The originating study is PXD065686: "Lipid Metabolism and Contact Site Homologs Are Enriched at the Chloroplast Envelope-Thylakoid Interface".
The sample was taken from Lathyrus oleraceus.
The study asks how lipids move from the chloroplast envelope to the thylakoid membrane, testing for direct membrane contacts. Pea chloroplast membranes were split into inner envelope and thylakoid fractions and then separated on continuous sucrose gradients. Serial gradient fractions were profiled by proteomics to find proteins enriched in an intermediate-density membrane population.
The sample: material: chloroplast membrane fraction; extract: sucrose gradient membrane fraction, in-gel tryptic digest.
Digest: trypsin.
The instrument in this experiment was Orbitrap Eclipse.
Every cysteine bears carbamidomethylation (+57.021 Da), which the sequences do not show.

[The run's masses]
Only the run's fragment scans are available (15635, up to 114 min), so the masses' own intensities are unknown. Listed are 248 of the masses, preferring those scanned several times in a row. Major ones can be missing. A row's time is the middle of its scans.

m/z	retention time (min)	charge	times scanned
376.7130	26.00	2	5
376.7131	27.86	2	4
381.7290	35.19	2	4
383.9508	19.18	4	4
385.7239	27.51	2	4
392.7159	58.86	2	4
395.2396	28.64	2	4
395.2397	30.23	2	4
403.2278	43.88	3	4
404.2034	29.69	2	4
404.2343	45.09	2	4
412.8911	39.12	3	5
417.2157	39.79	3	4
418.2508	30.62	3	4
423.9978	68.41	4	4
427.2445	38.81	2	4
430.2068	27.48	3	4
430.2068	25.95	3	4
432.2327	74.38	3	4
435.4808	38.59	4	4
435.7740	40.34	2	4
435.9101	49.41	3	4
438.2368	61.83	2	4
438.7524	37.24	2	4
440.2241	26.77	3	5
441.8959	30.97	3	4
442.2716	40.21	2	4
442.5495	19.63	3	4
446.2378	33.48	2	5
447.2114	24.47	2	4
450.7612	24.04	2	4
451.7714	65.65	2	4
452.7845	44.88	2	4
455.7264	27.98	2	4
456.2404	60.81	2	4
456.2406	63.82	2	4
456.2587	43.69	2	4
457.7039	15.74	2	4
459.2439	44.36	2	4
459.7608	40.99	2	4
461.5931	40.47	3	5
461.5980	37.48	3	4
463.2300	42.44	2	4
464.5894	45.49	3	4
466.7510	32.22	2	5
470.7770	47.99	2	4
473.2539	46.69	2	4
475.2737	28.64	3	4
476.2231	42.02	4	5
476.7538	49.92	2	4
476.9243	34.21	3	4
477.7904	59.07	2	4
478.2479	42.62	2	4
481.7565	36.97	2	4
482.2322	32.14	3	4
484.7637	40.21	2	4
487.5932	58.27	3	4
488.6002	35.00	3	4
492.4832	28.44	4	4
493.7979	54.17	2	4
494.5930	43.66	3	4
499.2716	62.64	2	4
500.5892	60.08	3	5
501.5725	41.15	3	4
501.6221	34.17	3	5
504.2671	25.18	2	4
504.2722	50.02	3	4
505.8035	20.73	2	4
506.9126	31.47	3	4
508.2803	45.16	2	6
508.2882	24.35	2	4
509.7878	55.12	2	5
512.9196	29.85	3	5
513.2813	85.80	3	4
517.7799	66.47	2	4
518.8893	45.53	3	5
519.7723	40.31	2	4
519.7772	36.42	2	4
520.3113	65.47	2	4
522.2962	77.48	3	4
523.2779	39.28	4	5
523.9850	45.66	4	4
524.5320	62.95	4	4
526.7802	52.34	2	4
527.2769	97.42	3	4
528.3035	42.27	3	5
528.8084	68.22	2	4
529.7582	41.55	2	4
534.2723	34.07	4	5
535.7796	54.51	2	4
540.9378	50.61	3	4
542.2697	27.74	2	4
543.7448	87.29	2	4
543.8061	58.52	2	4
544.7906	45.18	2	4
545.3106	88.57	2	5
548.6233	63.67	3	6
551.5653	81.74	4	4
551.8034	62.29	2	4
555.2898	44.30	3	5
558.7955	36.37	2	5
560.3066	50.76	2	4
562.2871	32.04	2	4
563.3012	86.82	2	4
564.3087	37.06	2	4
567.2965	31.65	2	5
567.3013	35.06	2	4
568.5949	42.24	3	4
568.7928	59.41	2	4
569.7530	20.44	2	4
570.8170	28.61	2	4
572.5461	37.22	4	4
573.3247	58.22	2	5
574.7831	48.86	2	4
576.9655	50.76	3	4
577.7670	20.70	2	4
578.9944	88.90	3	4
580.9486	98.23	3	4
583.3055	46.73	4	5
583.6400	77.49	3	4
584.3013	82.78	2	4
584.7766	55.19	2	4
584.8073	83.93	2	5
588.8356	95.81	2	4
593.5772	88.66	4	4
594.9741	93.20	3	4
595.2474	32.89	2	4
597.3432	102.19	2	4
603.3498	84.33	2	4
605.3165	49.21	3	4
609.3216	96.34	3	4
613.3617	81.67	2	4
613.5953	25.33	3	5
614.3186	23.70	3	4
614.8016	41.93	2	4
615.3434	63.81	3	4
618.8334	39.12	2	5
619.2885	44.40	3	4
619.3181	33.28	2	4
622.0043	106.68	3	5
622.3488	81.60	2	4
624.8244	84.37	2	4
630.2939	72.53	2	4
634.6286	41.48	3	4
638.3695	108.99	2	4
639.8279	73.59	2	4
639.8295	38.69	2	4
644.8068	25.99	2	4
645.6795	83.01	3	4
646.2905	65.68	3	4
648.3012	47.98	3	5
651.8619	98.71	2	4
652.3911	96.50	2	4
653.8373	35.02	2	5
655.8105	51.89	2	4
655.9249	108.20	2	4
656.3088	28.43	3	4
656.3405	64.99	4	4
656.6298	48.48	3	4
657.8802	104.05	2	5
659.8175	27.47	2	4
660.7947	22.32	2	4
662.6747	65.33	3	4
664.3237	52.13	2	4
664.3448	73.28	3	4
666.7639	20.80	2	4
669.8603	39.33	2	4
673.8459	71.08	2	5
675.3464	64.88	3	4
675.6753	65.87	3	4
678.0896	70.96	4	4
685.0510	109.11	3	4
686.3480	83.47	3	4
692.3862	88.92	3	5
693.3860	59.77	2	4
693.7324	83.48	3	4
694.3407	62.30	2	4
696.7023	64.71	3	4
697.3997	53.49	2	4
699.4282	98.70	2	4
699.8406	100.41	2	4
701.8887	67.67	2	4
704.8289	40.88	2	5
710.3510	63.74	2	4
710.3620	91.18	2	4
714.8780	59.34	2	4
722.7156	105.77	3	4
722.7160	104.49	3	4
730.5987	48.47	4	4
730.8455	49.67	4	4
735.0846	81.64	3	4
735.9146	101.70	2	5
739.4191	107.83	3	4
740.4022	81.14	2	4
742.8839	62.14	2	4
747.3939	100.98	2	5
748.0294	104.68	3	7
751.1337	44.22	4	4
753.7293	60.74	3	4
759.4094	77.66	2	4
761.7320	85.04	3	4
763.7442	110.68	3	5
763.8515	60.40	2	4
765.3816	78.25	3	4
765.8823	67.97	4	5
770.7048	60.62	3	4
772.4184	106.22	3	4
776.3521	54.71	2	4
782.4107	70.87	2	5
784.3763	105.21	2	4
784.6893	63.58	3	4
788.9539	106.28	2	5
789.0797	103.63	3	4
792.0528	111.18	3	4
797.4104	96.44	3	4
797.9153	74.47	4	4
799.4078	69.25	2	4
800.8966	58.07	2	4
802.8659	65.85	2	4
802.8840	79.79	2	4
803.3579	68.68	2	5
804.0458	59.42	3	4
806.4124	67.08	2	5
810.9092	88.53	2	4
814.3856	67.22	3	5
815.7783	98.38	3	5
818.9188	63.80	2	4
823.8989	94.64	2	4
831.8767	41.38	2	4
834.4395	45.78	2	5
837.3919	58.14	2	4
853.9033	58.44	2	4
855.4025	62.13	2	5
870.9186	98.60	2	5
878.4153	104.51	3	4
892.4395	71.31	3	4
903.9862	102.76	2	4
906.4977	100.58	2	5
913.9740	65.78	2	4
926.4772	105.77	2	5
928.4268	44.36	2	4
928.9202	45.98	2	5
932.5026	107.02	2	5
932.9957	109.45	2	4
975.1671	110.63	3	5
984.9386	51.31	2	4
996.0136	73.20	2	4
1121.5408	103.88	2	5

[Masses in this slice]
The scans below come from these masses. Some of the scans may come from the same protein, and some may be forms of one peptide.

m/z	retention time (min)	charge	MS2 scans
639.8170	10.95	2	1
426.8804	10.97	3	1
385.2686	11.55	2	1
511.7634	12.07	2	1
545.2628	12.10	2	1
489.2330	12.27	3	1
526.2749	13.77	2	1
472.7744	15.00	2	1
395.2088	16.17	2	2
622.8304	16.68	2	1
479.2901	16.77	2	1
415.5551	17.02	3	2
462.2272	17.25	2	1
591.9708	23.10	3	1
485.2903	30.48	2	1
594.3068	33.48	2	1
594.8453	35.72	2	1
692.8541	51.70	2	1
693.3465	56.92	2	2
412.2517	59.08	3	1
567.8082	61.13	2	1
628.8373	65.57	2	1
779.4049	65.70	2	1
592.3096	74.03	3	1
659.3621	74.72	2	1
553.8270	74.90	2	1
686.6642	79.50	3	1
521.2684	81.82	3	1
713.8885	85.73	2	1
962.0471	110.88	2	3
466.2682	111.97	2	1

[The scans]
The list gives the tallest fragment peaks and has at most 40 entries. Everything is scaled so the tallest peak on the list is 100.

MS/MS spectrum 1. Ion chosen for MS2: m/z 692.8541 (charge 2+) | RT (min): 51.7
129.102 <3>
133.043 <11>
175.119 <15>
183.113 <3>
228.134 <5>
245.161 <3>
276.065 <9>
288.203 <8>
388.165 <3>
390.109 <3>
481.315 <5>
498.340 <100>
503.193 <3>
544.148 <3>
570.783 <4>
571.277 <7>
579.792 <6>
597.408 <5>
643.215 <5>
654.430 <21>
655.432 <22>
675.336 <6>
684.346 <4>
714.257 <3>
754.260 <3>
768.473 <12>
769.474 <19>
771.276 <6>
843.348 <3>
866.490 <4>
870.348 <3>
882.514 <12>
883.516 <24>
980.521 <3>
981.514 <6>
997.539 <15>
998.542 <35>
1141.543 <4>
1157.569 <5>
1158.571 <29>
Proposed sequence: AGVCDNNGVPIIR
Conf.: confident, 99%
Assignments: 133.043 immonium C(cam); 175.119 y1; 228.134 b3; 276.065 int(CD); 288.203 y2; 388.165 b4; 390.109 int(CDN); 481.315 y4-NH3; 498.340 y4; 503.193 b5; 597.408 y5; 654.430 y6; 684.346 parent-NH3²⁺; 714.257 b7-NH3; 768.473 y7; 771.276 b8-NH3; 870.348 b9-NH3; 882.514 y8; 980.521 y9-NH3; 997.539 y9; 1157.569 y10

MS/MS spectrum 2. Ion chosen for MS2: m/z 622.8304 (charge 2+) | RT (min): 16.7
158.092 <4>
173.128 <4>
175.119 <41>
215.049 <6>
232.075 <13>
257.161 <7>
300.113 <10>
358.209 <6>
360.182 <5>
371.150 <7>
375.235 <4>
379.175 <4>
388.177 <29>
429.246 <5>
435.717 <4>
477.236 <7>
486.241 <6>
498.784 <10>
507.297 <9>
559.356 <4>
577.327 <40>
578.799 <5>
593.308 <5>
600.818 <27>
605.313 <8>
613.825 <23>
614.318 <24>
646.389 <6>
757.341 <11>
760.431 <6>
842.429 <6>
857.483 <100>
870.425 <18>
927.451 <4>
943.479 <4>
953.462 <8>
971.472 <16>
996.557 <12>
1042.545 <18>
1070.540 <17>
Proposed sequence: ACRPNSALTVR
Conf.: confident, 99%
Assignments: 158.092 y1-NH3; 175.119 y1; 232.075 b2; 257.161 y2-NH3; 358.209 y3-NH3; 360.182 a3; 371.150 b3-NH3; 375.235 y3; 379.175 b7²⁺; 388.177 b3; 429.246 y8²⁺; 435.717 b8²⁺; 477.236 b9-H2O²⁺; 486.241 b9²⁺; 498.784 y9-NH3²⁺; 507.297 y9²⁺; 559.356 y5; 578.799 y10-NH3²⁺; 613.825 parent-H2O²⁺; 614.318 parent-NH3²⁺; 646.389 y6; 757.341 b7; 760.431 y7; 842.429 a8; 857.483 y8; 870.425 b8; 943.479 a9; 953.462 b9-H2O; 971.472 b9; 996.557 y9-NH3; 1042.545 a10; 1070.540 b10

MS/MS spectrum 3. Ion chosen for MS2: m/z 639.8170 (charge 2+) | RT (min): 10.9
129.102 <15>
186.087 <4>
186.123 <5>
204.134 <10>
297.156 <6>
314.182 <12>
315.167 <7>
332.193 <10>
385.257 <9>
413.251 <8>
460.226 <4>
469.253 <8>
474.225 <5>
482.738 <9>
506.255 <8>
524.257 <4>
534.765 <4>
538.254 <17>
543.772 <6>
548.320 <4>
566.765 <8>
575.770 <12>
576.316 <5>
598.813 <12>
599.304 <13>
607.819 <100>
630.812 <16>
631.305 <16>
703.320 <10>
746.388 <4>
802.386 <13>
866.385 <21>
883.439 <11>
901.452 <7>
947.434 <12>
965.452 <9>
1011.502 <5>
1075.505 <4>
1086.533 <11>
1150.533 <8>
Proposed sequence: KGQVYSM(+15.99)HQGK
Conf.: confident, 99%
Assignments: 129.102 y1-H2O; 186.087 int(GQ); 186.123 b2; 204.134 y2; 297.156 b3-NH3; 314.182 b3; 315.167 y3-NH3; 332.193 y3; 385.257 a4; 413.251 b4; 469.253 y4; 474.225 b8²⁺; 538.254 b9²⁺; 543.772 y10-CH4SO²⁺; 548.320 a5; 566.765 b10²⁺; 575.770 y10²⁺; 576.316 b5; 607.819 parent-CH4SO²⁺; 630.812 parent-H2O²⁺; 631.305 parent-NH3²⁺; 703.320 y6; 746.388 b7-CH4SO; 802.386 y7-CH4SO; 866.385 y7; 883.439 b8-CH4SO; 901.452 y8-CH4SO; 947.434 b8; 965.452 y8; 1011.502 b9-CH4SO; 1075.505 b9; 1086.533 y10-CH4SO; 1150.533 y10

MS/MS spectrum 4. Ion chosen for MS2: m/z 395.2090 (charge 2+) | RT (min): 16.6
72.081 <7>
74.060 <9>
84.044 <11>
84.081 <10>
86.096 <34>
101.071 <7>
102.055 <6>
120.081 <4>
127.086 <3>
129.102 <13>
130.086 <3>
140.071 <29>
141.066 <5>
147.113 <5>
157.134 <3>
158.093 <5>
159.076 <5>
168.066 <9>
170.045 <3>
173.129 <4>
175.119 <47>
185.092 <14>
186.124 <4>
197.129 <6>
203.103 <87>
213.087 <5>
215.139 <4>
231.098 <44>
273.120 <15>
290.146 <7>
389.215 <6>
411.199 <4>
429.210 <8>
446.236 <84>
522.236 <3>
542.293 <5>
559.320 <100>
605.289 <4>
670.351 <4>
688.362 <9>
Proposed sequence: TEIGVDR
Conf.: confident, 99%
Assignments: 72.081 immonium V; 74.060 a1; 84.044 immonium E-H2O; 86.096 immonium L/I; 102.055 immonium E; 158.093 y1-NH3; 175.119 y1; 203.103 a2; 213.087 b2-H2O; 231.098 b2; 273.120 y2-NH3; 290.146 y2; 389.215 y3; 429.210 y4-NH3; 446.236 y4; 542.293 y5-NH3; 559.320 y5; 670.351 y6-H2O; 688.362 y6

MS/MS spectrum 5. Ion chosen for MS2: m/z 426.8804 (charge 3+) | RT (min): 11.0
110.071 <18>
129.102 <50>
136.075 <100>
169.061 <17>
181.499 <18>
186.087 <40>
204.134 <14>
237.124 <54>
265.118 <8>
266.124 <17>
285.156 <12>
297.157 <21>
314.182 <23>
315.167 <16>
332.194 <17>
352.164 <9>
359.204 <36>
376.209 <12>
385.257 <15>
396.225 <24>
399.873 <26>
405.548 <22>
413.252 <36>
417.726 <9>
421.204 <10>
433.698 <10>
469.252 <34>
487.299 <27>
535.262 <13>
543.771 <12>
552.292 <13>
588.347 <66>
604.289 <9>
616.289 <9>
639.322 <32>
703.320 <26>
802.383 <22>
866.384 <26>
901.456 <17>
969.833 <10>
The same neutral mass as scan 3, in a different charge state and at about the same time. Shared peaks include scan 3's b3, b4, y2, y3, y4, y6 and y7.
Proposed sequence: KGQVYSM(+15.99)HQGK
Conf.: confident, 99%
Assignments: 110.071 immonium H; 129.102 y1-H2O; 136.075 immonium Y; 186.087 int(GQ); 204.134 y2; 266.124 int(HQ); 285.156 int(GQV); 297.157 b3-NH3; 314.182 b3; 315.167 y3-NH3; 332.194 y3; 352.164 y6²⁺; 385.257 a4; 396.225 b4-NH3; 405.548 parent-CH4SO³⁺; 413.252 b4; 421.204 parent-NH3³⁺; 433.698 y7²⁺; 469.252 y4; 552.292 y5-CH4SO; 616.289 y5; 639.322 y6-CH4SO; 703.320 y6; 802.383 y7-CH4SO; 866.384 y7; 901.456 y8-CH4SO

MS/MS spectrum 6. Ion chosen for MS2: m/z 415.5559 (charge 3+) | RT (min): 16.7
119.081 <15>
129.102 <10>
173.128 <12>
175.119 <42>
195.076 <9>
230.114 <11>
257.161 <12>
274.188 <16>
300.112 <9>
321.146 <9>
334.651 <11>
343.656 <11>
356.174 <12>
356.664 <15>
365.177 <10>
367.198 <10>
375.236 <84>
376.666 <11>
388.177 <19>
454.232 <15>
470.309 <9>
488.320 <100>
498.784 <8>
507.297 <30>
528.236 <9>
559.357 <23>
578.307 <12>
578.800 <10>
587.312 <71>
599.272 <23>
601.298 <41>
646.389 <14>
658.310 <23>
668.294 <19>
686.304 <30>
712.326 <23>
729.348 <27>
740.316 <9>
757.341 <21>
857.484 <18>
The same neutral mass as scan 2, in a different charge state and at about the same time. Recurring here: scan 2's b3, b7, y1, y3, y5, y6, y8 and y9²⁺.
Proposed sequence: ACRPNSALTVR
Conf.: confident, 99%
Assignments: 175.119 y1; 257.161 y2-NH3; 274.188 y2; 334.651 b6-H2O²⁺; 343.656 b6²⁺; 375.236 y3; 388.177 b3; 470.309 y4-H2O; 488.320 y4; 498.784 y9-NH3²⁺; 507.297 y9²⁺; 528.236 int(CRPN); 559.357 y5; 578.307 y10-H2O²⁺; 578.800 y10-NH3²⁺; 587.312 y10²⁺; 599.272 b5; 646.389 y6; 658.310 a6; 668.294 b6-H2O; 686.304 b6; 729.348 a7; 740.316 b7-NH3; 757.341 b7; 857.484 y8

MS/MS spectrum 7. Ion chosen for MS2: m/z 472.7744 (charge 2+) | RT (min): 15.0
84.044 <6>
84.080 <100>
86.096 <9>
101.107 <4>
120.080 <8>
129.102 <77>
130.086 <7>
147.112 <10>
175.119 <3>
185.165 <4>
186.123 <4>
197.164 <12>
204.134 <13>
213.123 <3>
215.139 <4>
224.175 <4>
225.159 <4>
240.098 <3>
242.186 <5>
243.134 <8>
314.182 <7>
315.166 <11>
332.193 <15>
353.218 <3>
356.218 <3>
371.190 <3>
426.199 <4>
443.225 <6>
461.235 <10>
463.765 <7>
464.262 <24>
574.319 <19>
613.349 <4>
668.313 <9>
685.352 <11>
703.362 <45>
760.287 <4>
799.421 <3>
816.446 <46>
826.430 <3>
Proposed sequence: KLELEQGK
Conf.: confident, 99%
Assignments: 84.044 immonium E-H2O; 84.080 immonium K-NH3; 86.096 immonium L/I; 101.107 a1; 129.102 y1-H2O; 130.086 y1-NH3; 147.112 y1; 186.123 y2-H2O; 204.134 y2; 215.139 int(LE-CO); 224.175 b2-H2O; 225.159 b2-NH3; 242.186 b2; 243.134 int(LE); 314.182 y3-H2O; 315.166 y3-NH3; 332.193 y3; 353.218 b3-H2O; 356.218 int(LEL); 371.190 int(LEQ); 443.225 y4-H2O; 461.235 y4; 463.765 parent-H2O²⁺; 464.262 parent-NH3²⁺; 574.319 y5; 685.352 y6-H2O; 703.362 y6; 799.421 y7-NH3; 816.446 y7

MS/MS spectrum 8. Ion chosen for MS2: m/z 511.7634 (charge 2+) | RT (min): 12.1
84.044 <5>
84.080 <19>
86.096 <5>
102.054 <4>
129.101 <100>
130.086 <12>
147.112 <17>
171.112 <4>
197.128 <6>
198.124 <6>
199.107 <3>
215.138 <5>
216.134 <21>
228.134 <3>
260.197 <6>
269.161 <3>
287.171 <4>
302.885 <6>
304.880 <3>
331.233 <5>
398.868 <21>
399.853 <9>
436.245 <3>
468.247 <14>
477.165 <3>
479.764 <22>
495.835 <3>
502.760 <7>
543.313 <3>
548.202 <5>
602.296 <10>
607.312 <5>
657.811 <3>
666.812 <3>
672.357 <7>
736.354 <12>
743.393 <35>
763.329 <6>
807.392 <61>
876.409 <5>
Proposed sequence: SKAEM(+15.99)EALK
Conf.: confident, 99%
Assignments: 84.044 immonium E-H2O; 84.080 immonium K-NH3; 86.096 immonium L/I; 102.054 immonium E; 129.101 y1-H2O; 130.086 y1-NH3; 147.112 y1; 198.124 b2-H2O; 199.107 b2-NH3; 216.134 b2; 260.197 y2; 269.161 b3-H2O; 287.171 b3; 331.233 y3; 436.245 y8-CH4SO²⁺; 468.247 y8²⁺; 477.165 int(AEM(+15.99)E); 479.764 parent-CH4SO²⁺; 502.760 parent-H2O²⁺; 543.313 y5-CH4SO; 607.312 y5; 672.357 y6-CH4SO; 736.354 y6; 743.393 y7-CH4SO; 763.329 b7; 807.392 y7; 876.409 b8

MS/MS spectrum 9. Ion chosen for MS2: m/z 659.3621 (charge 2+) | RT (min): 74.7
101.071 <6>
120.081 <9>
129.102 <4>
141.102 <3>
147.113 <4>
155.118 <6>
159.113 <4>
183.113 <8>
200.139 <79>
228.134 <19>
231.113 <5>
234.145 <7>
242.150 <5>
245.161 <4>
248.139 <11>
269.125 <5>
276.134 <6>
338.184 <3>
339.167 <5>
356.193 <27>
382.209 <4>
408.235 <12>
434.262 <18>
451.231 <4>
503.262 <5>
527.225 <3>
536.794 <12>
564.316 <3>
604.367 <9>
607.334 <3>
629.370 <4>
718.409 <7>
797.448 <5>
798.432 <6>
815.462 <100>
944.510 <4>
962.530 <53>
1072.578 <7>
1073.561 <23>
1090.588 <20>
Proposed sequence: NIQFPNGISLSK
Conf.: confident, 99%
Assignments: 101.071 immonium Q; 120.081 immonium F; 129.102 y1-H2O; 147.113 y1; 200.139 a2; 228.134 b2; 234.145 y2; 242.150 int(IQ); 248.139 int(QF-CO); 269.125 int(PNG); 276.134 int(QF); 338.184 b3-H2O; 339.167 b3-NH3; 356.193 b3; 382.209 int(PNGI); 408.235 y8²⁺; 434.262 y4; 503.262 b4; 536.794 y10-H2O²⁺; 604.367 y6; 718.409 y7; 797.448 y8-H2O; 798.432 y8-NH3; 815.462 y8; 962.530 y9; 1072.578 y10-H2O; 1073.561 y10-NH3; 1090.588 y10

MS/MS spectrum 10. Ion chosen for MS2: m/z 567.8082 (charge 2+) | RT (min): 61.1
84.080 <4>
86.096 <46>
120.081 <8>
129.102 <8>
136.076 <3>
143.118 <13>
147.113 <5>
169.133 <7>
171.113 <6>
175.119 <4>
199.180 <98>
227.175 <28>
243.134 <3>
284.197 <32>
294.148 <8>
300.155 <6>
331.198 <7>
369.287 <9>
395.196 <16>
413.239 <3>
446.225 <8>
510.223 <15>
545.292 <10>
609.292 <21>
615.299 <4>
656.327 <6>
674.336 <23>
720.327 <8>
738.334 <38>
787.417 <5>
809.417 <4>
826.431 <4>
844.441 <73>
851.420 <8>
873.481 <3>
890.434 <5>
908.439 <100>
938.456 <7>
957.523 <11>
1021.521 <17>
Proposed sequence: ILGIEVDTM(+15.99)K
Conf.: confident, 99%
Assignments: 84.080 immonium K-NH3; 86.096 immonium L/I; 129.102 y1-H2O; 143.118 int(LG-CO); 147.113 y1; 171.113 int(LG); 199.180 a2; 227.175 b2; 243.134 int(IE); 284.197 b3; 294.148 y2; 300.155 int(GIE); 331.198 y3-CH4SO; 395.196 y3; 413.239 int(LGIE); 446.225 y4-CH4SO; 510.223 y4; 545.292 y5-CH4SO; 609.292 y5; 674.336 y6-CH4SO; 720.327 y6-H2O; 738.334 y6; 787.417 y7-CH4SO; 844.441 y8-CH4SO; 851.420 y7; 890.434 y8-H2O; 908.439 y8; 957.523 y9-CH4SO; 1021.521 y9

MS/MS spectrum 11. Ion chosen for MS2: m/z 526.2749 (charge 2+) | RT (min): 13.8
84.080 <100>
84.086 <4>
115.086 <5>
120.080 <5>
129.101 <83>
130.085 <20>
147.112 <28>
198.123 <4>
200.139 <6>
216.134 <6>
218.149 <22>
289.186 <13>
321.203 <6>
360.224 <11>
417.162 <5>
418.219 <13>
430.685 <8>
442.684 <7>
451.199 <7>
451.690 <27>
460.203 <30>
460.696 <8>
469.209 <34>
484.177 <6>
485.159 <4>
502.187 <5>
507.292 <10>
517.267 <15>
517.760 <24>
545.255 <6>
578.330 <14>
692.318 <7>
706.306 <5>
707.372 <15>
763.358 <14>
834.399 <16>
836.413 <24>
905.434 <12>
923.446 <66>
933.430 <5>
Proposed sequence: KSEEAFAAAK
Conf.: confident, 99%
Assignments: 84.080 immonium K-NH3; 120.080 immonium F; 129.101 y1-H2O; 130.085 y1-NH3; 147.112 y1; 198.123 b2-H2O; 200.139 y2-H2O; 216.134 b2; 218.149 y2; 289.186 y3; 360.224 y4; 417.162 int(SEEA); 507.292 y5; 517.267 parent-H2O²⁺; 517.760 parent-NH3²⁺; 545.255 b5; 578.330 y6; 692.318 b6; 707.372 y7; 763.358 b7; 834.399 b8; 836.413 y8; 905.434 b9; 923.446 y9

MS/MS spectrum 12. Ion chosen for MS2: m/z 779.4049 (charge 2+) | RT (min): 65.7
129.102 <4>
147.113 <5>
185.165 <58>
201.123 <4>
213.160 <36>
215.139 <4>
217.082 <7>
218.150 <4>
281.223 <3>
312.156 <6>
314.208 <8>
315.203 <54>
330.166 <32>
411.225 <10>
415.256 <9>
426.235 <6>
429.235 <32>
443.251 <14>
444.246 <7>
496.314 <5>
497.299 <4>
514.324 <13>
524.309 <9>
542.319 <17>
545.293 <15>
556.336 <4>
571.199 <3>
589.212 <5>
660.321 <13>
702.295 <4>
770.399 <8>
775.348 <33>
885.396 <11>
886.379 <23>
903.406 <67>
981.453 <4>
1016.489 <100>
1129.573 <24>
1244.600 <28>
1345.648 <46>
Proposed sequence: VLTDIIQDDTEPAK
Conf.: confident, 99%
Assignments: 129.102 y1-H2O; 147.113 y1; 185.165 a2; 201.123 y2-NH3; 213.160 b2; 215.139 int(LT); 217.082 int(TD); 218.150 y2; 312.156 int(LTD-H2O); 314.208 b3; 315.203 y3; 330.166 int(LTD); 411.225 b4-H2O; 426.235 y4-H2O; 429.235 b4; 443.251 int(LTDI); 444.246 y4; 514.324 a5; 524.309 b5-H2O; 542.319 b5; 545.293 y5; 660.321 y6; 770.399 parent-H2O²⁺; 775.348 y7; 885.396 y8-H2O; 886.379 y8-NH3; 903.406 y8; 1016.489 y9; 1129.573 y10; 1244.600 y11; 1345.648 y12

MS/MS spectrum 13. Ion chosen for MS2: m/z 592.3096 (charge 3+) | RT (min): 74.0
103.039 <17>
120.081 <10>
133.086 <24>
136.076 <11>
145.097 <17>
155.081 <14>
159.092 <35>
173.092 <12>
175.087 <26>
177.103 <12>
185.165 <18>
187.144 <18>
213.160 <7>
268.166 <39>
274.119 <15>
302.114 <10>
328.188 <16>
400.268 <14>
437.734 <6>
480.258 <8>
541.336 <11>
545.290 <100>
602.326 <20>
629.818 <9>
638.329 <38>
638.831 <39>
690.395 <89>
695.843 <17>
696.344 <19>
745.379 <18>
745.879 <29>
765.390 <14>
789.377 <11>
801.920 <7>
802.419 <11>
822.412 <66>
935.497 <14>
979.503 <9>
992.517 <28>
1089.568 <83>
Proposed sequence: ATIVDWPGLGYSDRPK
Conf.: confident, 99%
Assignments: 136.076 immonium Y; 145.097 a2; 155.081 b2-H2O; 159.092 immonium W; 173.092 b2; 185.165 int(IV-CO); 213.160 int(IV); 268.166 b3-H2O; 274.119 int(DW-CO); 302.114 int(DW); 328.188 int(IVD); 400.268 y3; 545.290 y10²⁺; 602.326 y5; 629.818 y11-NH3²⁺; 638.329 y11²⁺; 638.831 y11²⁺ 13C; 695.843 y12²⁺; 696.344 y12²⁺ 13C; 745.379 y13²⁺; 745.879 y13²⁺ 13C; 765.390 y6; 801.920 y14²⁺; 802.419 y14²⁺ 13C; 822.412 y7; 935.497 y8; 992.517 y9; 1089.568 y10

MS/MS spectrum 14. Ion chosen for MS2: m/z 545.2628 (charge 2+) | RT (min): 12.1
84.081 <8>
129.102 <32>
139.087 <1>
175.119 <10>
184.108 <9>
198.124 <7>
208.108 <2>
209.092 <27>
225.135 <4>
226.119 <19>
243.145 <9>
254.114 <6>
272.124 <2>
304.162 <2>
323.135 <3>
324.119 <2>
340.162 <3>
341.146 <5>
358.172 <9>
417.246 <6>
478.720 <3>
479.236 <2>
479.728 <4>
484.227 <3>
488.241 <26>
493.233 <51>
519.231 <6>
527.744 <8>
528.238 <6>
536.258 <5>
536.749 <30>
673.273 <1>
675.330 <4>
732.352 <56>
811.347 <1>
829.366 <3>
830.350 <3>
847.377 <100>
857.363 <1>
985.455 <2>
Proposed sequence: NKDGEELER
Conf.: confident, 99%
Assignments: 84.081 immonium K-NH3; 175.119 y1; 225.135 b2-H2O; 226.119 b2-NH3; 243.145 b2; 304.162 y2; 340.162 b3-H2O; 341.146 b3-NH3; 358.172 b3; 417.246 y3; 479.236 y8-H2O²⁺; 479.728 y8-NH3²⁺; 488.241 y8²⁺; 536.258 parent-H2O²⁺; 536.749 parent-NH3²⁺; 673.273 b6; 675.330 y5; 732.352 y6; 829.366 y7-H2O; 830.350 y7-NH3; 847.377 y7

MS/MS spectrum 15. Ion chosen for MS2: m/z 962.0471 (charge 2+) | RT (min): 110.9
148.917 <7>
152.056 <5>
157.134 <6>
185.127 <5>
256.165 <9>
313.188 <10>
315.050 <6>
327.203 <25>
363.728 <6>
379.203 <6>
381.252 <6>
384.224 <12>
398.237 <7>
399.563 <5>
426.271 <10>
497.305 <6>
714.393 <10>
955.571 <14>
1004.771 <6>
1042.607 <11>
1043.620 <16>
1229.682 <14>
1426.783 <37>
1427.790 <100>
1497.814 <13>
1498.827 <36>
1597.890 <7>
Proposed sequence: AIAAVAPTWSGPLPIVFGR
Conf.: probable, 90%
Assignments: 157.134 a2; 185.127 b2; 256.165 b3; 313.188 int(AAVA); 327.203 b4; 379.203 y3; 426.271 b5; 497.305 b6; 955.571 y9; 1042.607 y10; 1426.783 y13; 1427.790 b15-H2O; 1497.814 y14

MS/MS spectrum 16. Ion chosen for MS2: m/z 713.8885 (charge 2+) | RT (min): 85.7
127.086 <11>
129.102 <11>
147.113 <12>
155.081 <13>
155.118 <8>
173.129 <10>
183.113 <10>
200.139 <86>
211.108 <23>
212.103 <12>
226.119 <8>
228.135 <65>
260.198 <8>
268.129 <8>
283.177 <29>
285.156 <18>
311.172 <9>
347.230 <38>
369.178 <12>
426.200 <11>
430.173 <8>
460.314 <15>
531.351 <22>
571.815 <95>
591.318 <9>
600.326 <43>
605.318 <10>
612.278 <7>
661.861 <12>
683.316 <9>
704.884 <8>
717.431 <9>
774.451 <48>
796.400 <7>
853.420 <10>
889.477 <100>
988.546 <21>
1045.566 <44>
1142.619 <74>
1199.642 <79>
Proposed sequence: NLGPGVDGWAISLK
Conf.: confident, 99%
Assignments: 127.086 int(GP-CO); 129.102 y1-H2O; 147.113 y1; 155.081 int(GP); 200.139 a2; 211.108 b2-NH3; 212.103 int(GPG); 228.135 b2; 260.198 y2; 268.129 b3-NH3; 285.156 b3; 311.172 int(GPGV); 347.230 y3; 369.178 int(PGVD); 426.200 int(PGVDG); 430.173 int(DGWA); 460.314 y4; 531.351 y5; 571.815 y11²⁺; 591.318 y12-H2O²⁺; 600.326 y12²⁺; 612.278 int(PGVDGW); 704.884 parent-H2O²⁺; 717.431 y6; 774.451 y7; 889.477 y8; 988.546 y9; 1045.566 y10; 1142.619 y11; 1199.642 y12

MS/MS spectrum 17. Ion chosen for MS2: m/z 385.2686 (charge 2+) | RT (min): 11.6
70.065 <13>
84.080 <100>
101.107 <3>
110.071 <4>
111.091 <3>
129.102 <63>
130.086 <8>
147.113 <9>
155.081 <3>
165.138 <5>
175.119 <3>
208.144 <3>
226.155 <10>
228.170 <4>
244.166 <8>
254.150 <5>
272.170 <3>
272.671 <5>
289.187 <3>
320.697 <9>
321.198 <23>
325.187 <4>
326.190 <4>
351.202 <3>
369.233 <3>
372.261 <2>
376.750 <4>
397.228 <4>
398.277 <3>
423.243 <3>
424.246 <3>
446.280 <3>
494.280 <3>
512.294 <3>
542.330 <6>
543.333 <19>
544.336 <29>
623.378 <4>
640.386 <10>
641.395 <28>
Proposed sequence: KGLVKPK
Conf.: probable, 85%
Other contenders: none of these - unlikely, 15%
Assignments: 70.065 immonium P; 84.080 immonium K-NH3; 101.107 a1; 129.102 y1-H2O; 130.086 y1-NH3; 147.113 y1; 226.155 y2-H2O; 244.166 y2; 372.261 y3; 376.750 parent-NH3²⁺; 398.277 b4

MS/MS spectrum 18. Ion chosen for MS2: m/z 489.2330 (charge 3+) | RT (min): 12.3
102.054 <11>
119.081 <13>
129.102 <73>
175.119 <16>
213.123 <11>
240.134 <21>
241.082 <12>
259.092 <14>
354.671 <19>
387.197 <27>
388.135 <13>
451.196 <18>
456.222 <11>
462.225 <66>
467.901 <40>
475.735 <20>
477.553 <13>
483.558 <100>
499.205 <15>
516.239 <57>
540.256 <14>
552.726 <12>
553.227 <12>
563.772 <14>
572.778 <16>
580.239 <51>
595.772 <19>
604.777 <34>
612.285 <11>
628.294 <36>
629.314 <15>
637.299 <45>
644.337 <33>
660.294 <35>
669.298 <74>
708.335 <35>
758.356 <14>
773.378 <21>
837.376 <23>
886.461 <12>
Proposed sequence: KEEELEKEM(+15.99)ER
Conf.: confident, 99%
Assignments: 102.054 immonium E; 175.119 y1; 240.134 b2-H2O; 241.082 int(EE-H2O); 259.092 int(EE); 354.671 y5²⁺; 387.197 y3-CH4SO; 388.135 int(EEE); 451.196 y3; 467.901 parent-CH4SO³⁺; 475.735 y7²⁺; 483.558 parent-NH3³⁺; 499.205 b4-NH3; 516.239 y4-CH4SO; 540.256 y8²⁺; 572.778 y9-CH4SO²⁺; 580.239 y4; 595.772 y9-H2O²⁺; 604.777 y9²⁺; 612.285 b5-NH3; 629.314 b5; 637.299 y10-CH4SO²⁺; 644.337 y5-CH4SO; 660.294 y10-H2O²⁺; 669.298 y10²⁺; 708.335 y5; 758.356 b6; 773.378 y6-CH4SO; 837.376 y6; 886.461 y7-CH4SO

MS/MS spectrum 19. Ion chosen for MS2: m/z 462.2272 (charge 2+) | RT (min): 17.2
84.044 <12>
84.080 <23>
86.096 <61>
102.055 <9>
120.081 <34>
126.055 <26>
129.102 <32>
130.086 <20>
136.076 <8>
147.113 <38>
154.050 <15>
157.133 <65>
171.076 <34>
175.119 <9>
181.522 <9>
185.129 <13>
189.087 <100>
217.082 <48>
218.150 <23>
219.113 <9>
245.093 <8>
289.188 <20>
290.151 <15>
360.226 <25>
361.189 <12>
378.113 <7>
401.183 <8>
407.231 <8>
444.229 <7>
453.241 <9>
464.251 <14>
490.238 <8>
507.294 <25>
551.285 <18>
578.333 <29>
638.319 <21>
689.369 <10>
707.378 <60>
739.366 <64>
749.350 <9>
Compared with scan 11, the neutral mass is about 128.10 Da lighter. Shared peaks include scan 11's y1, y2, y3, y4, y5, y6 and y7.
Proposed sequence: SEEAFAAAK
Conf.: confident, 99%
Assignments: 84.044 immonium E-H2O; 84.080 immonium K-NH3; 102.055 immonium E; 120.081 immonium F; 129.102 y1-H2O; 130.086 y1-NH3; 147.113 y1; 189.087 a2; 217.082 b2; 218.150 y2; 219.113 int(AF); 289.188 y3; 290.151 int(AFA); 360.226 y4; 361.189 int(AFAA); 507.294 y5; 578.333 y6; 689.369 y7-H2O; 707.378 y7
Probably co-isolated: ALTSSGPYK/2 at m/z 462.25, with 185.129 b2; 407.231 y3; 464.251 y4; 551.285 y5; 638.319 y6; 739.366 y7

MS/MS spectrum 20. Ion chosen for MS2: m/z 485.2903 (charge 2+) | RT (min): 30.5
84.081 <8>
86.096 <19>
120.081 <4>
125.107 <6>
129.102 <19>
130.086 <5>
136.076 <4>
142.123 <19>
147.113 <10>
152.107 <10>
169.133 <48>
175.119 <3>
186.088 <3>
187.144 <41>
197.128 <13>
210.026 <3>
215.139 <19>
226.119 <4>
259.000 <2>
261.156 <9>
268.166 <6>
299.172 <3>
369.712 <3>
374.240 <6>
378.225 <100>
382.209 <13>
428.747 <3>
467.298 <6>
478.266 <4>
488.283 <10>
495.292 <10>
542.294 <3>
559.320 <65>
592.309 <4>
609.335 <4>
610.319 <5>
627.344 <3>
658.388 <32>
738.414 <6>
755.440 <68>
Proposed sequence: LTPVANLNK
Conf.: confident, 99%
Assignments: 84.081 immonium K-NH3; 86.096 immonium L/I; 129.102 y1-H2O; 130.086 y1-NH3; 147.113 y1; 186.088 int(AN); 187.144 a2; 197.128 b2-H2O; 215.139 b2; 261.156 y2; 268.166 int(PVA); 299.172 int(ANL); 369.712 y7-NH3²⁺; 374.240 y3; 378.225 y7²⁺; 382.209 int(PVAN); 428.747 y8²⁺; 488.283 y4; 495.292 int(PVANL); 542.294 y5-NH3; 559.320 y5; 609.335 int(PVANLN); 658.388 y6; 738.414 y7-NH3; 755.440 y7

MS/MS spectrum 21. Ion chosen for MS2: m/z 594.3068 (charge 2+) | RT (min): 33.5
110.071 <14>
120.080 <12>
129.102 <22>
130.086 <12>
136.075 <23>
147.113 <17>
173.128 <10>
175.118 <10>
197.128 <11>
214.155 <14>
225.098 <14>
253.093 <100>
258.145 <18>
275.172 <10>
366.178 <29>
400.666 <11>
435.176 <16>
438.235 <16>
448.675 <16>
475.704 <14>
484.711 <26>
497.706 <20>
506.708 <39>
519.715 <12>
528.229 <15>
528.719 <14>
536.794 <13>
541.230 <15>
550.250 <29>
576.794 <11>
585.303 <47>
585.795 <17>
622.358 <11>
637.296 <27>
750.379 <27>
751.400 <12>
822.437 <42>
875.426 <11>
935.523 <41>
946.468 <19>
Proposed sequence: DHLAEALYQK
Conf.: confident, 99%
Assignments: 110.071 immonium H; 129.102 y1-H2O; 130.086 y1-NH3; 136.075 immonium Y; 147.113 y1; 225.098 a2; 253.093 b2; 258.145 y2-NH3; 275.172 y2; 366.178 b3; 438.235 y3; 536.794 y9²⁺; 585.303 parent-H2O²⁺; 585.795 parent-NH3²⁺; 622.358 y5; 637.296 b6; 750.379 b7; 751.400 y6; 822.437 y7; 935.523 y8

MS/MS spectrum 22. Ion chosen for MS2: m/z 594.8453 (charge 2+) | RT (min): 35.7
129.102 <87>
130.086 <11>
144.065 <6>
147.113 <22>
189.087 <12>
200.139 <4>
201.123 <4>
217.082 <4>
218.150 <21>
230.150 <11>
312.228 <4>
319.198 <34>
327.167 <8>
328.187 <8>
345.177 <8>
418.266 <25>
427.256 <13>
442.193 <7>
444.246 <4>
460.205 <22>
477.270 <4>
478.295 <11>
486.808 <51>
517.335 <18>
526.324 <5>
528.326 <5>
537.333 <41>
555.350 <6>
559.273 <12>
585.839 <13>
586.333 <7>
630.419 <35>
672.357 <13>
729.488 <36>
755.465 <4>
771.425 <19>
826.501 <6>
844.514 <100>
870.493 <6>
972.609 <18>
Proposed sequence: DTKDVLVVTAK
Conf.: confident, 99%
Assignments: 129.102 y1-H2O; 130.086 y1-NH3; 147.113 y1; 189.087 a2; 200.139 y2-H2O; 201.123 y2-NH3; 217.082 b2; 218.150 y2; 230.150 int(TK); 312.228 int(VLV); 319.198 y3; 327.167 b3-H2O; 328.187 int(DVL); 345.177 b3; 418.266 y4; 427.256 int(DVLV); 442.193 b4-H2O; 444.246 int(TKDV); 460.205 b4; 477.270 b9-H2O²⁺; 478.295 y9-NH3²⁺; 486.808 y9²⁺; 517.335 y5; 528.326 y10-H2O²⁺; 537.333 y10²⁺; 559.273 b5; 585.839 parent-H2O²⁺; 586.333 parent-NH3²⁺; 630.419 y6; 672.357 b6; 729.488 y7; 771.425 b7; 826.501 y8-H2O; 844.514 y8; 870.493 b8; 972.609 y9

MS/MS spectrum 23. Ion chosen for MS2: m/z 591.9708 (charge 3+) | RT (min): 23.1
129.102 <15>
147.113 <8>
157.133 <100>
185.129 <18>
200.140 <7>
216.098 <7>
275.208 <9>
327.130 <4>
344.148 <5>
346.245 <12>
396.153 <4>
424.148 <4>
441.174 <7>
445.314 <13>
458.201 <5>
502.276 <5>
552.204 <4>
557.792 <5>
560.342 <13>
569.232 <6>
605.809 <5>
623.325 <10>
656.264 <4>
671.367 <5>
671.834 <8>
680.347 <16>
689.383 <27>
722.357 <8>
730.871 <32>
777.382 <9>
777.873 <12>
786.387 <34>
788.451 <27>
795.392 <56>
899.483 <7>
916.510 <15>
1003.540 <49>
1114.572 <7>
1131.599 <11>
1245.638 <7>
Proposed sequence: AIETNNQSQVEDVAKK
Conf.: confident, 99%
Assignments: 129.102 y1-H2O; 147.113 y1; 157.133 a2; 185.129 b2; 200.140 int(AK); 216.098 int(TN); 275.208 y2; 344.148 int(VED); 346.245 y3; 445.314 y4; 458.201 int(TNNQ); 502.276 y9²⁺; 557.792 y10-NH3²⁺; 560.342 y5; 623.325 y11²⁺; 671.367 y6-H2O; 671.834 y12-NH3²⁺; 680.347 y12²⁺; 689.383 y6; 722.357 y13-NH3²⁺; 730.871 y13²⁺; 786.387 y14-H2O²⁺; 788.451 y7; 795.392 y14²⁺; 899.483 y8-NH3; 916.510 y8; 1003.540 y9; 1114.572 y10-NH3; 1131.599 y10; 1245.638 y11

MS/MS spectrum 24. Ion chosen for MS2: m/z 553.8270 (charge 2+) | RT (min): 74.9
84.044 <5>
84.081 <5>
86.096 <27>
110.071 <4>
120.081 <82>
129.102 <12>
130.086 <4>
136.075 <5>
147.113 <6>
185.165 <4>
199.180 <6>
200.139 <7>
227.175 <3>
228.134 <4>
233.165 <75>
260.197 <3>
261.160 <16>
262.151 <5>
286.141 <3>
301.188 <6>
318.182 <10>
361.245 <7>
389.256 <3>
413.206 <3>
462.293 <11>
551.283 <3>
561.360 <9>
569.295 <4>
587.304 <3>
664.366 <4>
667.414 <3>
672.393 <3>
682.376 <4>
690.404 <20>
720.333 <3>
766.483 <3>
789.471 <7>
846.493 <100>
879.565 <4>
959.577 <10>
Proposed sequence: FLGVEVTTLK
Conf.: confident, 99%
Assignments: 84.044 immonium E-H2O; 84.081 immonium K-NH3; 86.096 immonium L/I; 120.081 immonium F; 129.102 y1-H2O; 130.086 y1-NH3; 147.113 y1; 233.165 a2; 260.197 y2; 261.160 b2; 286.141 int(GVE); 318.182 b3; 361.245 y3; 462.293 y4; 561.360 y5; 672.393 y6-H2O; 690.404 y6; 789.471 y7; 846.493 y8; 959.577 y9

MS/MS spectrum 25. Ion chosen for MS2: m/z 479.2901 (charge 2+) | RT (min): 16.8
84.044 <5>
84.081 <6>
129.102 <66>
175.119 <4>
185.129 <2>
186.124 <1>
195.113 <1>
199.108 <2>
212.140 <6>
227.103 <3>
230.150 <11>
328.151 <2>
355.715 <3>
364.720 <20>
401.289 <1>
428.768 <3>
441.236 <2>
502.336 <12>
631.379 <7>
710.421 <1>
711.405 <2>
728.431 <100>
Proposed sequence: TKPETILR
Conf.: confident, 99%
Assignments: 84.044 immonium E-H2O; 84.081 immonium K-NH3; 175.119 y1; 199.108 int(PE-CO); 212.140 b2-H2O; 227.103 int(PE); 230.150 b2; 328.151 int(PET); 355.715 y6-H2O²⁺; 364.720 y6²⁺; 401.289 y3; 428.768 y7²⁺; 441.236 int(PETI); 502.336 y4; 631.379 y5; 710.421 y6-H2O; 711.405 y6-NH3; 728.431 y6

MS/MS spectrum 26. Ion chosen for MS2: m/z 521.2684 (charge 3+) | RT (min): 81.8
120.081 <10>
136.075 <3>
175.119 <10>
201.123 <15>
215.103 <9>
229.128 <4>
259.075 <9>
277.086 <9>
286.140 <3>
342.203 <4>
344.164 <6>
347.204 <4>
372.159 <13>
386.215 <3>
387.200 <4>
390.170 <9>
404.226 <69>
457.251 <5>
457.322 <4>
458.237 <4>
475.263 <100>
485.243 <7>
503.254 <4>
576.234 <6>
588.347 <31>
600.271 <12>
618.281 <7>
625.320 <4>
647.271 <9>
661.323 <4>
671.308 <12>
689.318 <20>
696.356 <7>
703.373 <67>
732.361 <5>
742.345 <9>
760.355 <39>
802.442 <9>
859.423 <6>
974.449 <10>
Proposed sequence: EM(+15.99)ILDAAVDIAGTAR
Conf.: confident, 99%
Assignments: 175.119 y1; 215.103 int(VD); 229.128 y2-NH3; 259.075 b2-H2O; 277.086 b2; 286.140 int(AVD); 342.203 int(ILD); 347.204 y3; 372.159 b3-H2O; 386.215 y4-H2O; 387.200 y4-NH3; 390.170 b3; 404.226 y4; 457.251 y5-H2O; 458.237 y5-NH3; 475.263 y5; 485.243 b4-H2O; 503.254 b4; 588.347 y6; 600.271 b5-H2O; 618.281 b5; 625.320 b6-CH4SO; 661.323 a6; 671.308 b6-H2O; 689.318 b6; 696.356 b7-CH4SO; 703.373 y7; 732.361 a7; 742.345 b7-H2O; 760.355 b7; 802.442 y8; 859.423 b8; 974.449 b9

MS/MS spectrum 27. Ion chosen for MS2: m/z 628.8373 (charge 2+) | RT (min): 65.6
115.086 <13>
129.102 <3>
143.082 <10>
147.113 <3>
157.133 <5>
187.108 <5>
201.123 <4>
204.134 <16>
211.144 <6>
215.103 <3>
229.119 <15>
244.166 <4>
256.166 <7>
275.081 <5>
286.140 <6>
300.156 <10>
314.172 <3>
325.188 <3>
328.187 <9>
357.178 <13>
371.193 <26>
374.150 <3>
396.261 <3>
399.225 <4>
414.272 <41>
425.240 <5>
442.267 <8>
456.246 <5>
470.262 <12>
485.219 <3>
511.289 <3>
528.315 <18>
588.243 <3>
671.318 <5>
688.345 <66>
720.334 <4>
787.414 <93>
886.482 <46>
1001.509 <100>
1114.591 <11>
Proposed sequence: AAIDVVCNPLGK
Conf.: confident, 99%
Assignments: 115.086 a2; 129.102 y1-H2O; 143.082 b2; 147.113 y1; 187.108 y2-NH3; 201.123 int(ID-CO); 204.134 y2; 211.144 int(PL); 215.103 int(DV); 229.119 int(ID); 256.166 b3; 275.081 int(CN); 300.156 int(AID); 314.172 int(DVV); 325.188 int(NPL); 328.187 int(IDV); 371.193 b4; 374.150 int(VCN); 396.261 y4-H2O; 399.225 int(AIDV); 414.272 y4; 442.267 a5; 470.262 b5; 485.219 int(CNPL); 511.289 y5-NH3; 528.315 y5; 671.318 y6-NH3; 688.345 y6; 787.414 y7; 886.482 y8; 1001.509 y9; 1114.591 y10

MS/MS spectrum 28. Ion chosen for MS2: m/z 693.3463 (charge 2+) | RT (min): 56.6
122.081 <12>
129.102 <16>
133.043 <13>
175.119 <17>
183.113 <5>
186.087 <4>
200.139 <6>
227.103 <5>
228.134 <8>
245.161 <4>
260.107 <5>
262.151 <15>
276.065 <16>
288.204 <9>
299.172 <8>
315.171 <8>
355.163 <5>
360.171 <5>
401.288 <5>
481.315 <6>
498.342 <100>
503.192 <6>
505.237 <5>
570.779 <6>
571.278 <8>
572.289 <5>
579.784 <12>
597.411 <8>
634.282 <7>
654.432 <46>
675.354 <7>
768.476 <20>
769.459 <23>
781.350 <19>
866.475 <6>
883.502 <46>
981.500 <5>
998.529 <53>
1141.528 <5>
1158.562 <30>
Compared with scan 1, the neutral mass is about 0.98 Da heavier. Recurring here: that scan's b3, b5, y1, y2, y4, y5 and y6. Shifted by that mass: that scan's y7 to 769.459, y8 to 883.502, y9 to 998.529, y10 to 1158.562.
Proposed sequence: AGVCDNN(+0.98)GVPIIR
Conf.: probable, 95%
Assignments: 133.043 immonium C(cam); 175.119 y1; 200.139 a3; 228.134 b3; 260.107 int(VC); 276.065 int(CD); 288.204 y2; 401.288 y3; 481.315 y4-NH3; 498.342 y4; 503.192 b5; 570.779 y10-H2O²⁺; 571.278 y10-H2O²⁺ 13C; 579.784 y10²⁺; 597.411 y5; 654.432 y6; 769.459 y7; 866.475 y8-NH3; 883.502 y8; 981.500 y9-NH3; 998.529 y9; 1141.528 y10-NH3; 1158.562 y10

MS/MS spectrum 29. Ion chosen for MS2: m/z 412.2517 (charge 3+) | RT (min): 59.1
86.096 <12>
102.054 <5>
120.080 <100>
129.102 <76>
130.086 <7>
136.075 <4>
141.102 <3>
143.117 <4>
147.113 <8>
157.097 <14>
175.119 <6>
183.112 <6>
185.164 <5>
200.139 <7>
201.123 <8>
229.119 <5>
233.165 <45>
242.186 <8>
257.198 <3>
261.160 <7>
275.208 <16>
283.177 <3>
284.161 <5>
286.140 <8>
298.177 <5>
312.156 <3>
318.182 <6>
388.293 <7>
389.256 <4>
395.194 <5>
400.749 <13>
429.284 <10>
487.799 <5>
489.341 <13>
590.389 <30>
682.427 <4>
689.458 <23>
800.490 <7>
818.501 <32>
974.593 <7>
Against scan 24, the neutral mass is about 128.09 Da heavier. Shared peaks include scan 24's b2, b3 and y1. Moved by the same mass: that scan's y2 to 388.293 (y3 here), y3 to 489.341 (y4 here), y4 to 590.389 (y5 here), y5 to 689.458 (y6 here), y6 to 818.501 (y7 here).
Proposed sequence: FLGVEVTTLKK
Conf.: confident, 99%
Assignments: 86.096 immonium L/I; 102.054 immonium E; 120.080 immonium F; 129.102 y1-H2O; 130.086 y1-NH3; 147.113 y1; 157.097 int(GV); 183.112 int(VT-H2O); 201.123 int(VT); 229.119 int(VE); 233.165 a2; 242.186 int(LK); 257.198 y2-H2O; 261.160 b2; 275.208 y2; 286.140 int(GVE); 318.182 b3; 388.293 y3; 400.749 y7-H2O²⁺; 487.799 y9²⁺; 489.341 y4; 590.389 y5; 689.458 y6; 800.490 y7-H2O; 818.501 y7; 974.593 y9

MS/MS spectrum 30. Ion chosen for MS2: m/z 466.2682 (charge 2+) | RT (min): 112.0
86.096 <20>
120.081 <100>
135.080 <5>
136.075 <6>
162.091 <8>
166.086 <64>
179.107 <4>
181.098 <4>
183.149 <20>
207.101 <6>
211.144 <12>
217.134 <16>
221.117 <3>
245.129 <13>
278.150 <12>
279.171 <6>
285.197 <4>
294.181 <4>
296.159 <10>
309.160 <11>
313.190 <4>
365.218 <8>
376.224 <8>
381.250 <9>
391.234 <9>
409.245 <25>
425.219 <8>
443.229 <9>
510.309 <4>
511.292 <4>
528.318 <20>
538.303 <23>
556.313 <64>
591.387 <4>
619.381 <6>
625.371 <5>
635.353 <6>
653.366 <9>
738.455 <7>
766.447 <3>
Proposed sequence: FPPTLPLF
Conf.: confident, 99%
Assignments: 86.096 immonium L/I; 120.081 immonium F; 166.086 y1; 183.149 int(LP-CO); 211.144 int(LP); 217.134 a2; 245.129 b2; 278.150 int(PPT-H2O); 279.171 y2; 296.159 int(PPT); 376.224 y3; 409.245 int(PPTL); 425.219 b4-H2O; 443.229 b4; 528.318 a5; 538.303 b5-H2O; 556.313 b5; 619.381 int(PPTLPL); 625.371 a6; 635.353 b6-H2O; 653.366 b6; 738.455 a7; 766.447 b7

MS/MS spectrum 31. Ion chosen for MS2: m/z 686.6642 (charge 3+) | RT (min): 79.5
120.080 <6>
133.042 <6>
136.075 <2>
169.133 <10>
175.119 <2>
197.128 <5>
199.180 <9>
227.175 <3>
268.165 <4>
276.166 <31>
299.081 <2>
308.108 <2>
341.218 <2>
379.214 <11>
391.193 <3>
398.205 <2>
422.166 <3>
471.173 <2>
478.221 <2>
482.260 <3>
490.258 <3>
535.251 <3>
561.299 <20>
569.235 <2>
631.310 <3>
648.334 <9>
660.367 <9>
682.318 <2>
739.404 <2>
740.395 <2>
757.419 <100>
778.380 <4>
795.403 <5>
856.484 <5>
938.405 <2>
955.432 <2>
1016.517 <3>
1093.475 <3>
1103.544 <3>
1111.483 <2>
Proposed sequence: IINSGYFCSCVPVAVDTR
Conf.: confident, 99%
Assignments: 120.080 immonium F; 133.042 immonium C(cam); 136.075 immonium Y; 169.133 int(VP-CO); 175.119 y1; 197.128 int(VP); 199.180 a2; 227.175 b2; 268.165 int(PVA); 276.166 y2; 308.108 int(FC); 341.218 b3; 379.214 y7²⁺; 391.193 y3; 422.166 int(NSGY); 482.260 int(PVAVD); 490.258 y4; 561.299 y5; 631.310 b6-NH3; 648.334 b6; 660.367 y6; 739.404 y7-H2O; 740.395 y7-NH3; 757.419 y7; 778.380 b7-NH3; 795.403 b7; 856.484 y8; 938.405 b8-NH3; 955.432 b8; 1016.517 y9; 1103.544 y10

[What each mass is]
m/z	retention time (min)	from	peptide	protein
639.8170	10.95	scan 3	KGQVYSM(+15.99)HQGK	Outer envelope protein 80 (A0A9D4X4X6)
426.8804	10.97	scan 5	KGQVYSM(+15.99)HQGK	Outer envelope protein 80 (A0A9D4X4X6)
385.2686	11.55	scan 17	KGLVKPK	AB hydrolase-1 domain-containing protein (A0A9D4X8V8)
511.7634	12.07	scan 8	SKAEM(+15.99)EALK	AB hydrolase-1 domain-containing protein (A0A9D4X8V8)
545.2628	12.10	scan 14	NKDGEELER	Outer envelope protein 80 (A0A9D4X4X6)
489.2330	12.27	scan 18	KEEELEKEM(+15.99)ER	ADP,ATP carrier protein (A0A9D4W1I7)
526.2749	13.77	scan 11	KSEEAFAAAK	glutamate-1-semialdehyde 2,1-aminomutase (A0A9D4WIQ7)
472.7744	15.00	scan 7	KLELEQGK	DNA-binding protein PD2 (O04697)
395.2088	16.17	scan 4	TEIGVDR	Tripeptidyl-peptidase 2 (A0A9D5A9N1)
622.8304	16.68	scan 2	ACRPNSALTVR	Outer envelope protein 80 (A0A9D4X4X6)
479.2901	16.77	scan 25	TKPETILR	Outer envelope protein 80 (A0A9D4X4X6)
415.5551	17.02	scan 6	ACRPNSALTVR	Outer envelope protein 80 (A0A9D4X4X6)
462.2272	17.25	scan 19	SEEAFAAAK	glutamate-1-semialdehyde 2,1-aminomutase (A0A9D4WIQ7)
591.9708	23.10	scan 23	AIETNNQSQVEDVAKK	DNA-binding protein PD2 (O04697)
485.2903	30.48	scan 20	LTPVANLNK	Tripeptidyl-peptidase 2 (A0A9D5A9N1)
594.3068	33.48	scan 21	DHLAEALYQK	Tripeptidyl-peptidase 2 (A0A9D5A9N1)
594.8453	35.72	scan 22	DTKDVLVVTAK	ADP,ATP carrier protein (A0A9D4W1I7)
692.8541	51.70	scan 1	AGVCDNNGVPIIR	Outer envelope protein 80 (A0A9D4X4X6)
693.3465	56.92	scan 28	AGVCDNN(+0.98)GVPIIR	Outer envelope protein 80 (A0A9D4X4X6)
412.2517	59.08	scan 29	FLGVEVTTLKK	a variant or close relative of ADP,ATP carrier protein (A0A9D4W1I7)
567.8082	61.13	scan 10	ILGIEVDTM(+15.99)K	ADP,ATP carrier protein (A0A9D4W1I7)
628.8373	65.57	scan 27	AAIDVVCNPLGK	ADP,ATP carrier protein (A0A9D4W1I7)
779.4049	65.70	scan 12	VLTDIIQDDTEPAK	Tripeptidyl-peptidase 2 (A0A9D5A9N1)
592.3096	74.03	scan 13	ATIVDWPGLGYSDRPK	AB hydrolase-1 domain-containing protein (A0A9D4X8V8)
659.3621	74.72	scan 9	NIQFPNGISLSK	Cohesin loading factor Ssl3 (A0A9D4VWW2)
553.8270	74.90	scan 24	FLGVEVTTLK	a variant or close relative of ADP,ATP carrier protein (A0A9D4W1I7)
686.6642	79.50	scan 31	IINSGYFCSCVPVAVDTR	Outer envelope protein 80 (A0A9D4X4X6)
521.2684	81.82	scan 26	EM(+15.99)ILDAAVDIAGTAR	Water stress and hypersensitive response domain-containing protein (A0A9D5A0G8)
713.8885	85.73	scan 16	NLGPGVDGWAISLK	ADP,ATP carrier protein (A0A9D4W1I7)
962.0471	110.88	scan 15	AIAAVAPTWSGPLPIVFGR	AB hydrolase-1 domain-containing protein (A0A9D4X8V8)
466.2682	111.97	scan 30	FPPTLPLF	Tripeptidyl-peptidase 2 (A0A9D5A9N1)

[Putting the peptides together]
- Scans 1, 2, 3, 5, 6, 14, 25, 28 and 31: 6 peptides of Outer envelope protein 80 (KIW84_057916, A0A9D4X4X6). These scans cover residues 140-148, 161-171, 180-197, 305-312, 318-328 and 490-502 of its 700 residues.
- Scans 4, 12, 20, 21 and 30: 5 peptides of Tripeptidyl-peptidase 2 (KIW84_065364, A0A9D5A9N1). These scans cover residues 121-127, 905-913, 1258-1267, 1346-1359 and 1390-1397 of its 1397 residues.
- Scans 7 and 23: 2 peptides of DNA-binding protein PD2 (O04697). These scans cover residues 457-464 and 522-537 of its 632 residues.
- Scans 8, 13, 15 and 17: 4 peptides of AB hydrolase-1 domain-containing protein (KIW84_041668, A0A9D4X8V8). These scans cover residues 120-135, 183-208 and 321-329 of its 370 residues.
- Scans 10, 16, 18, 22, 24, 27 and 29: 7 peptides of ADP,ATP carrier protein (KIW84_077087, A0A9D4W1I7) or of its close relatives.
- Scans 11 and 19: 2 peptides of glutamate-1-semialdehyde 2,1-aminomutase (KIW84_050033, A0A9D4WIQ7). These scans cover residues 53-62 of its 475 residues.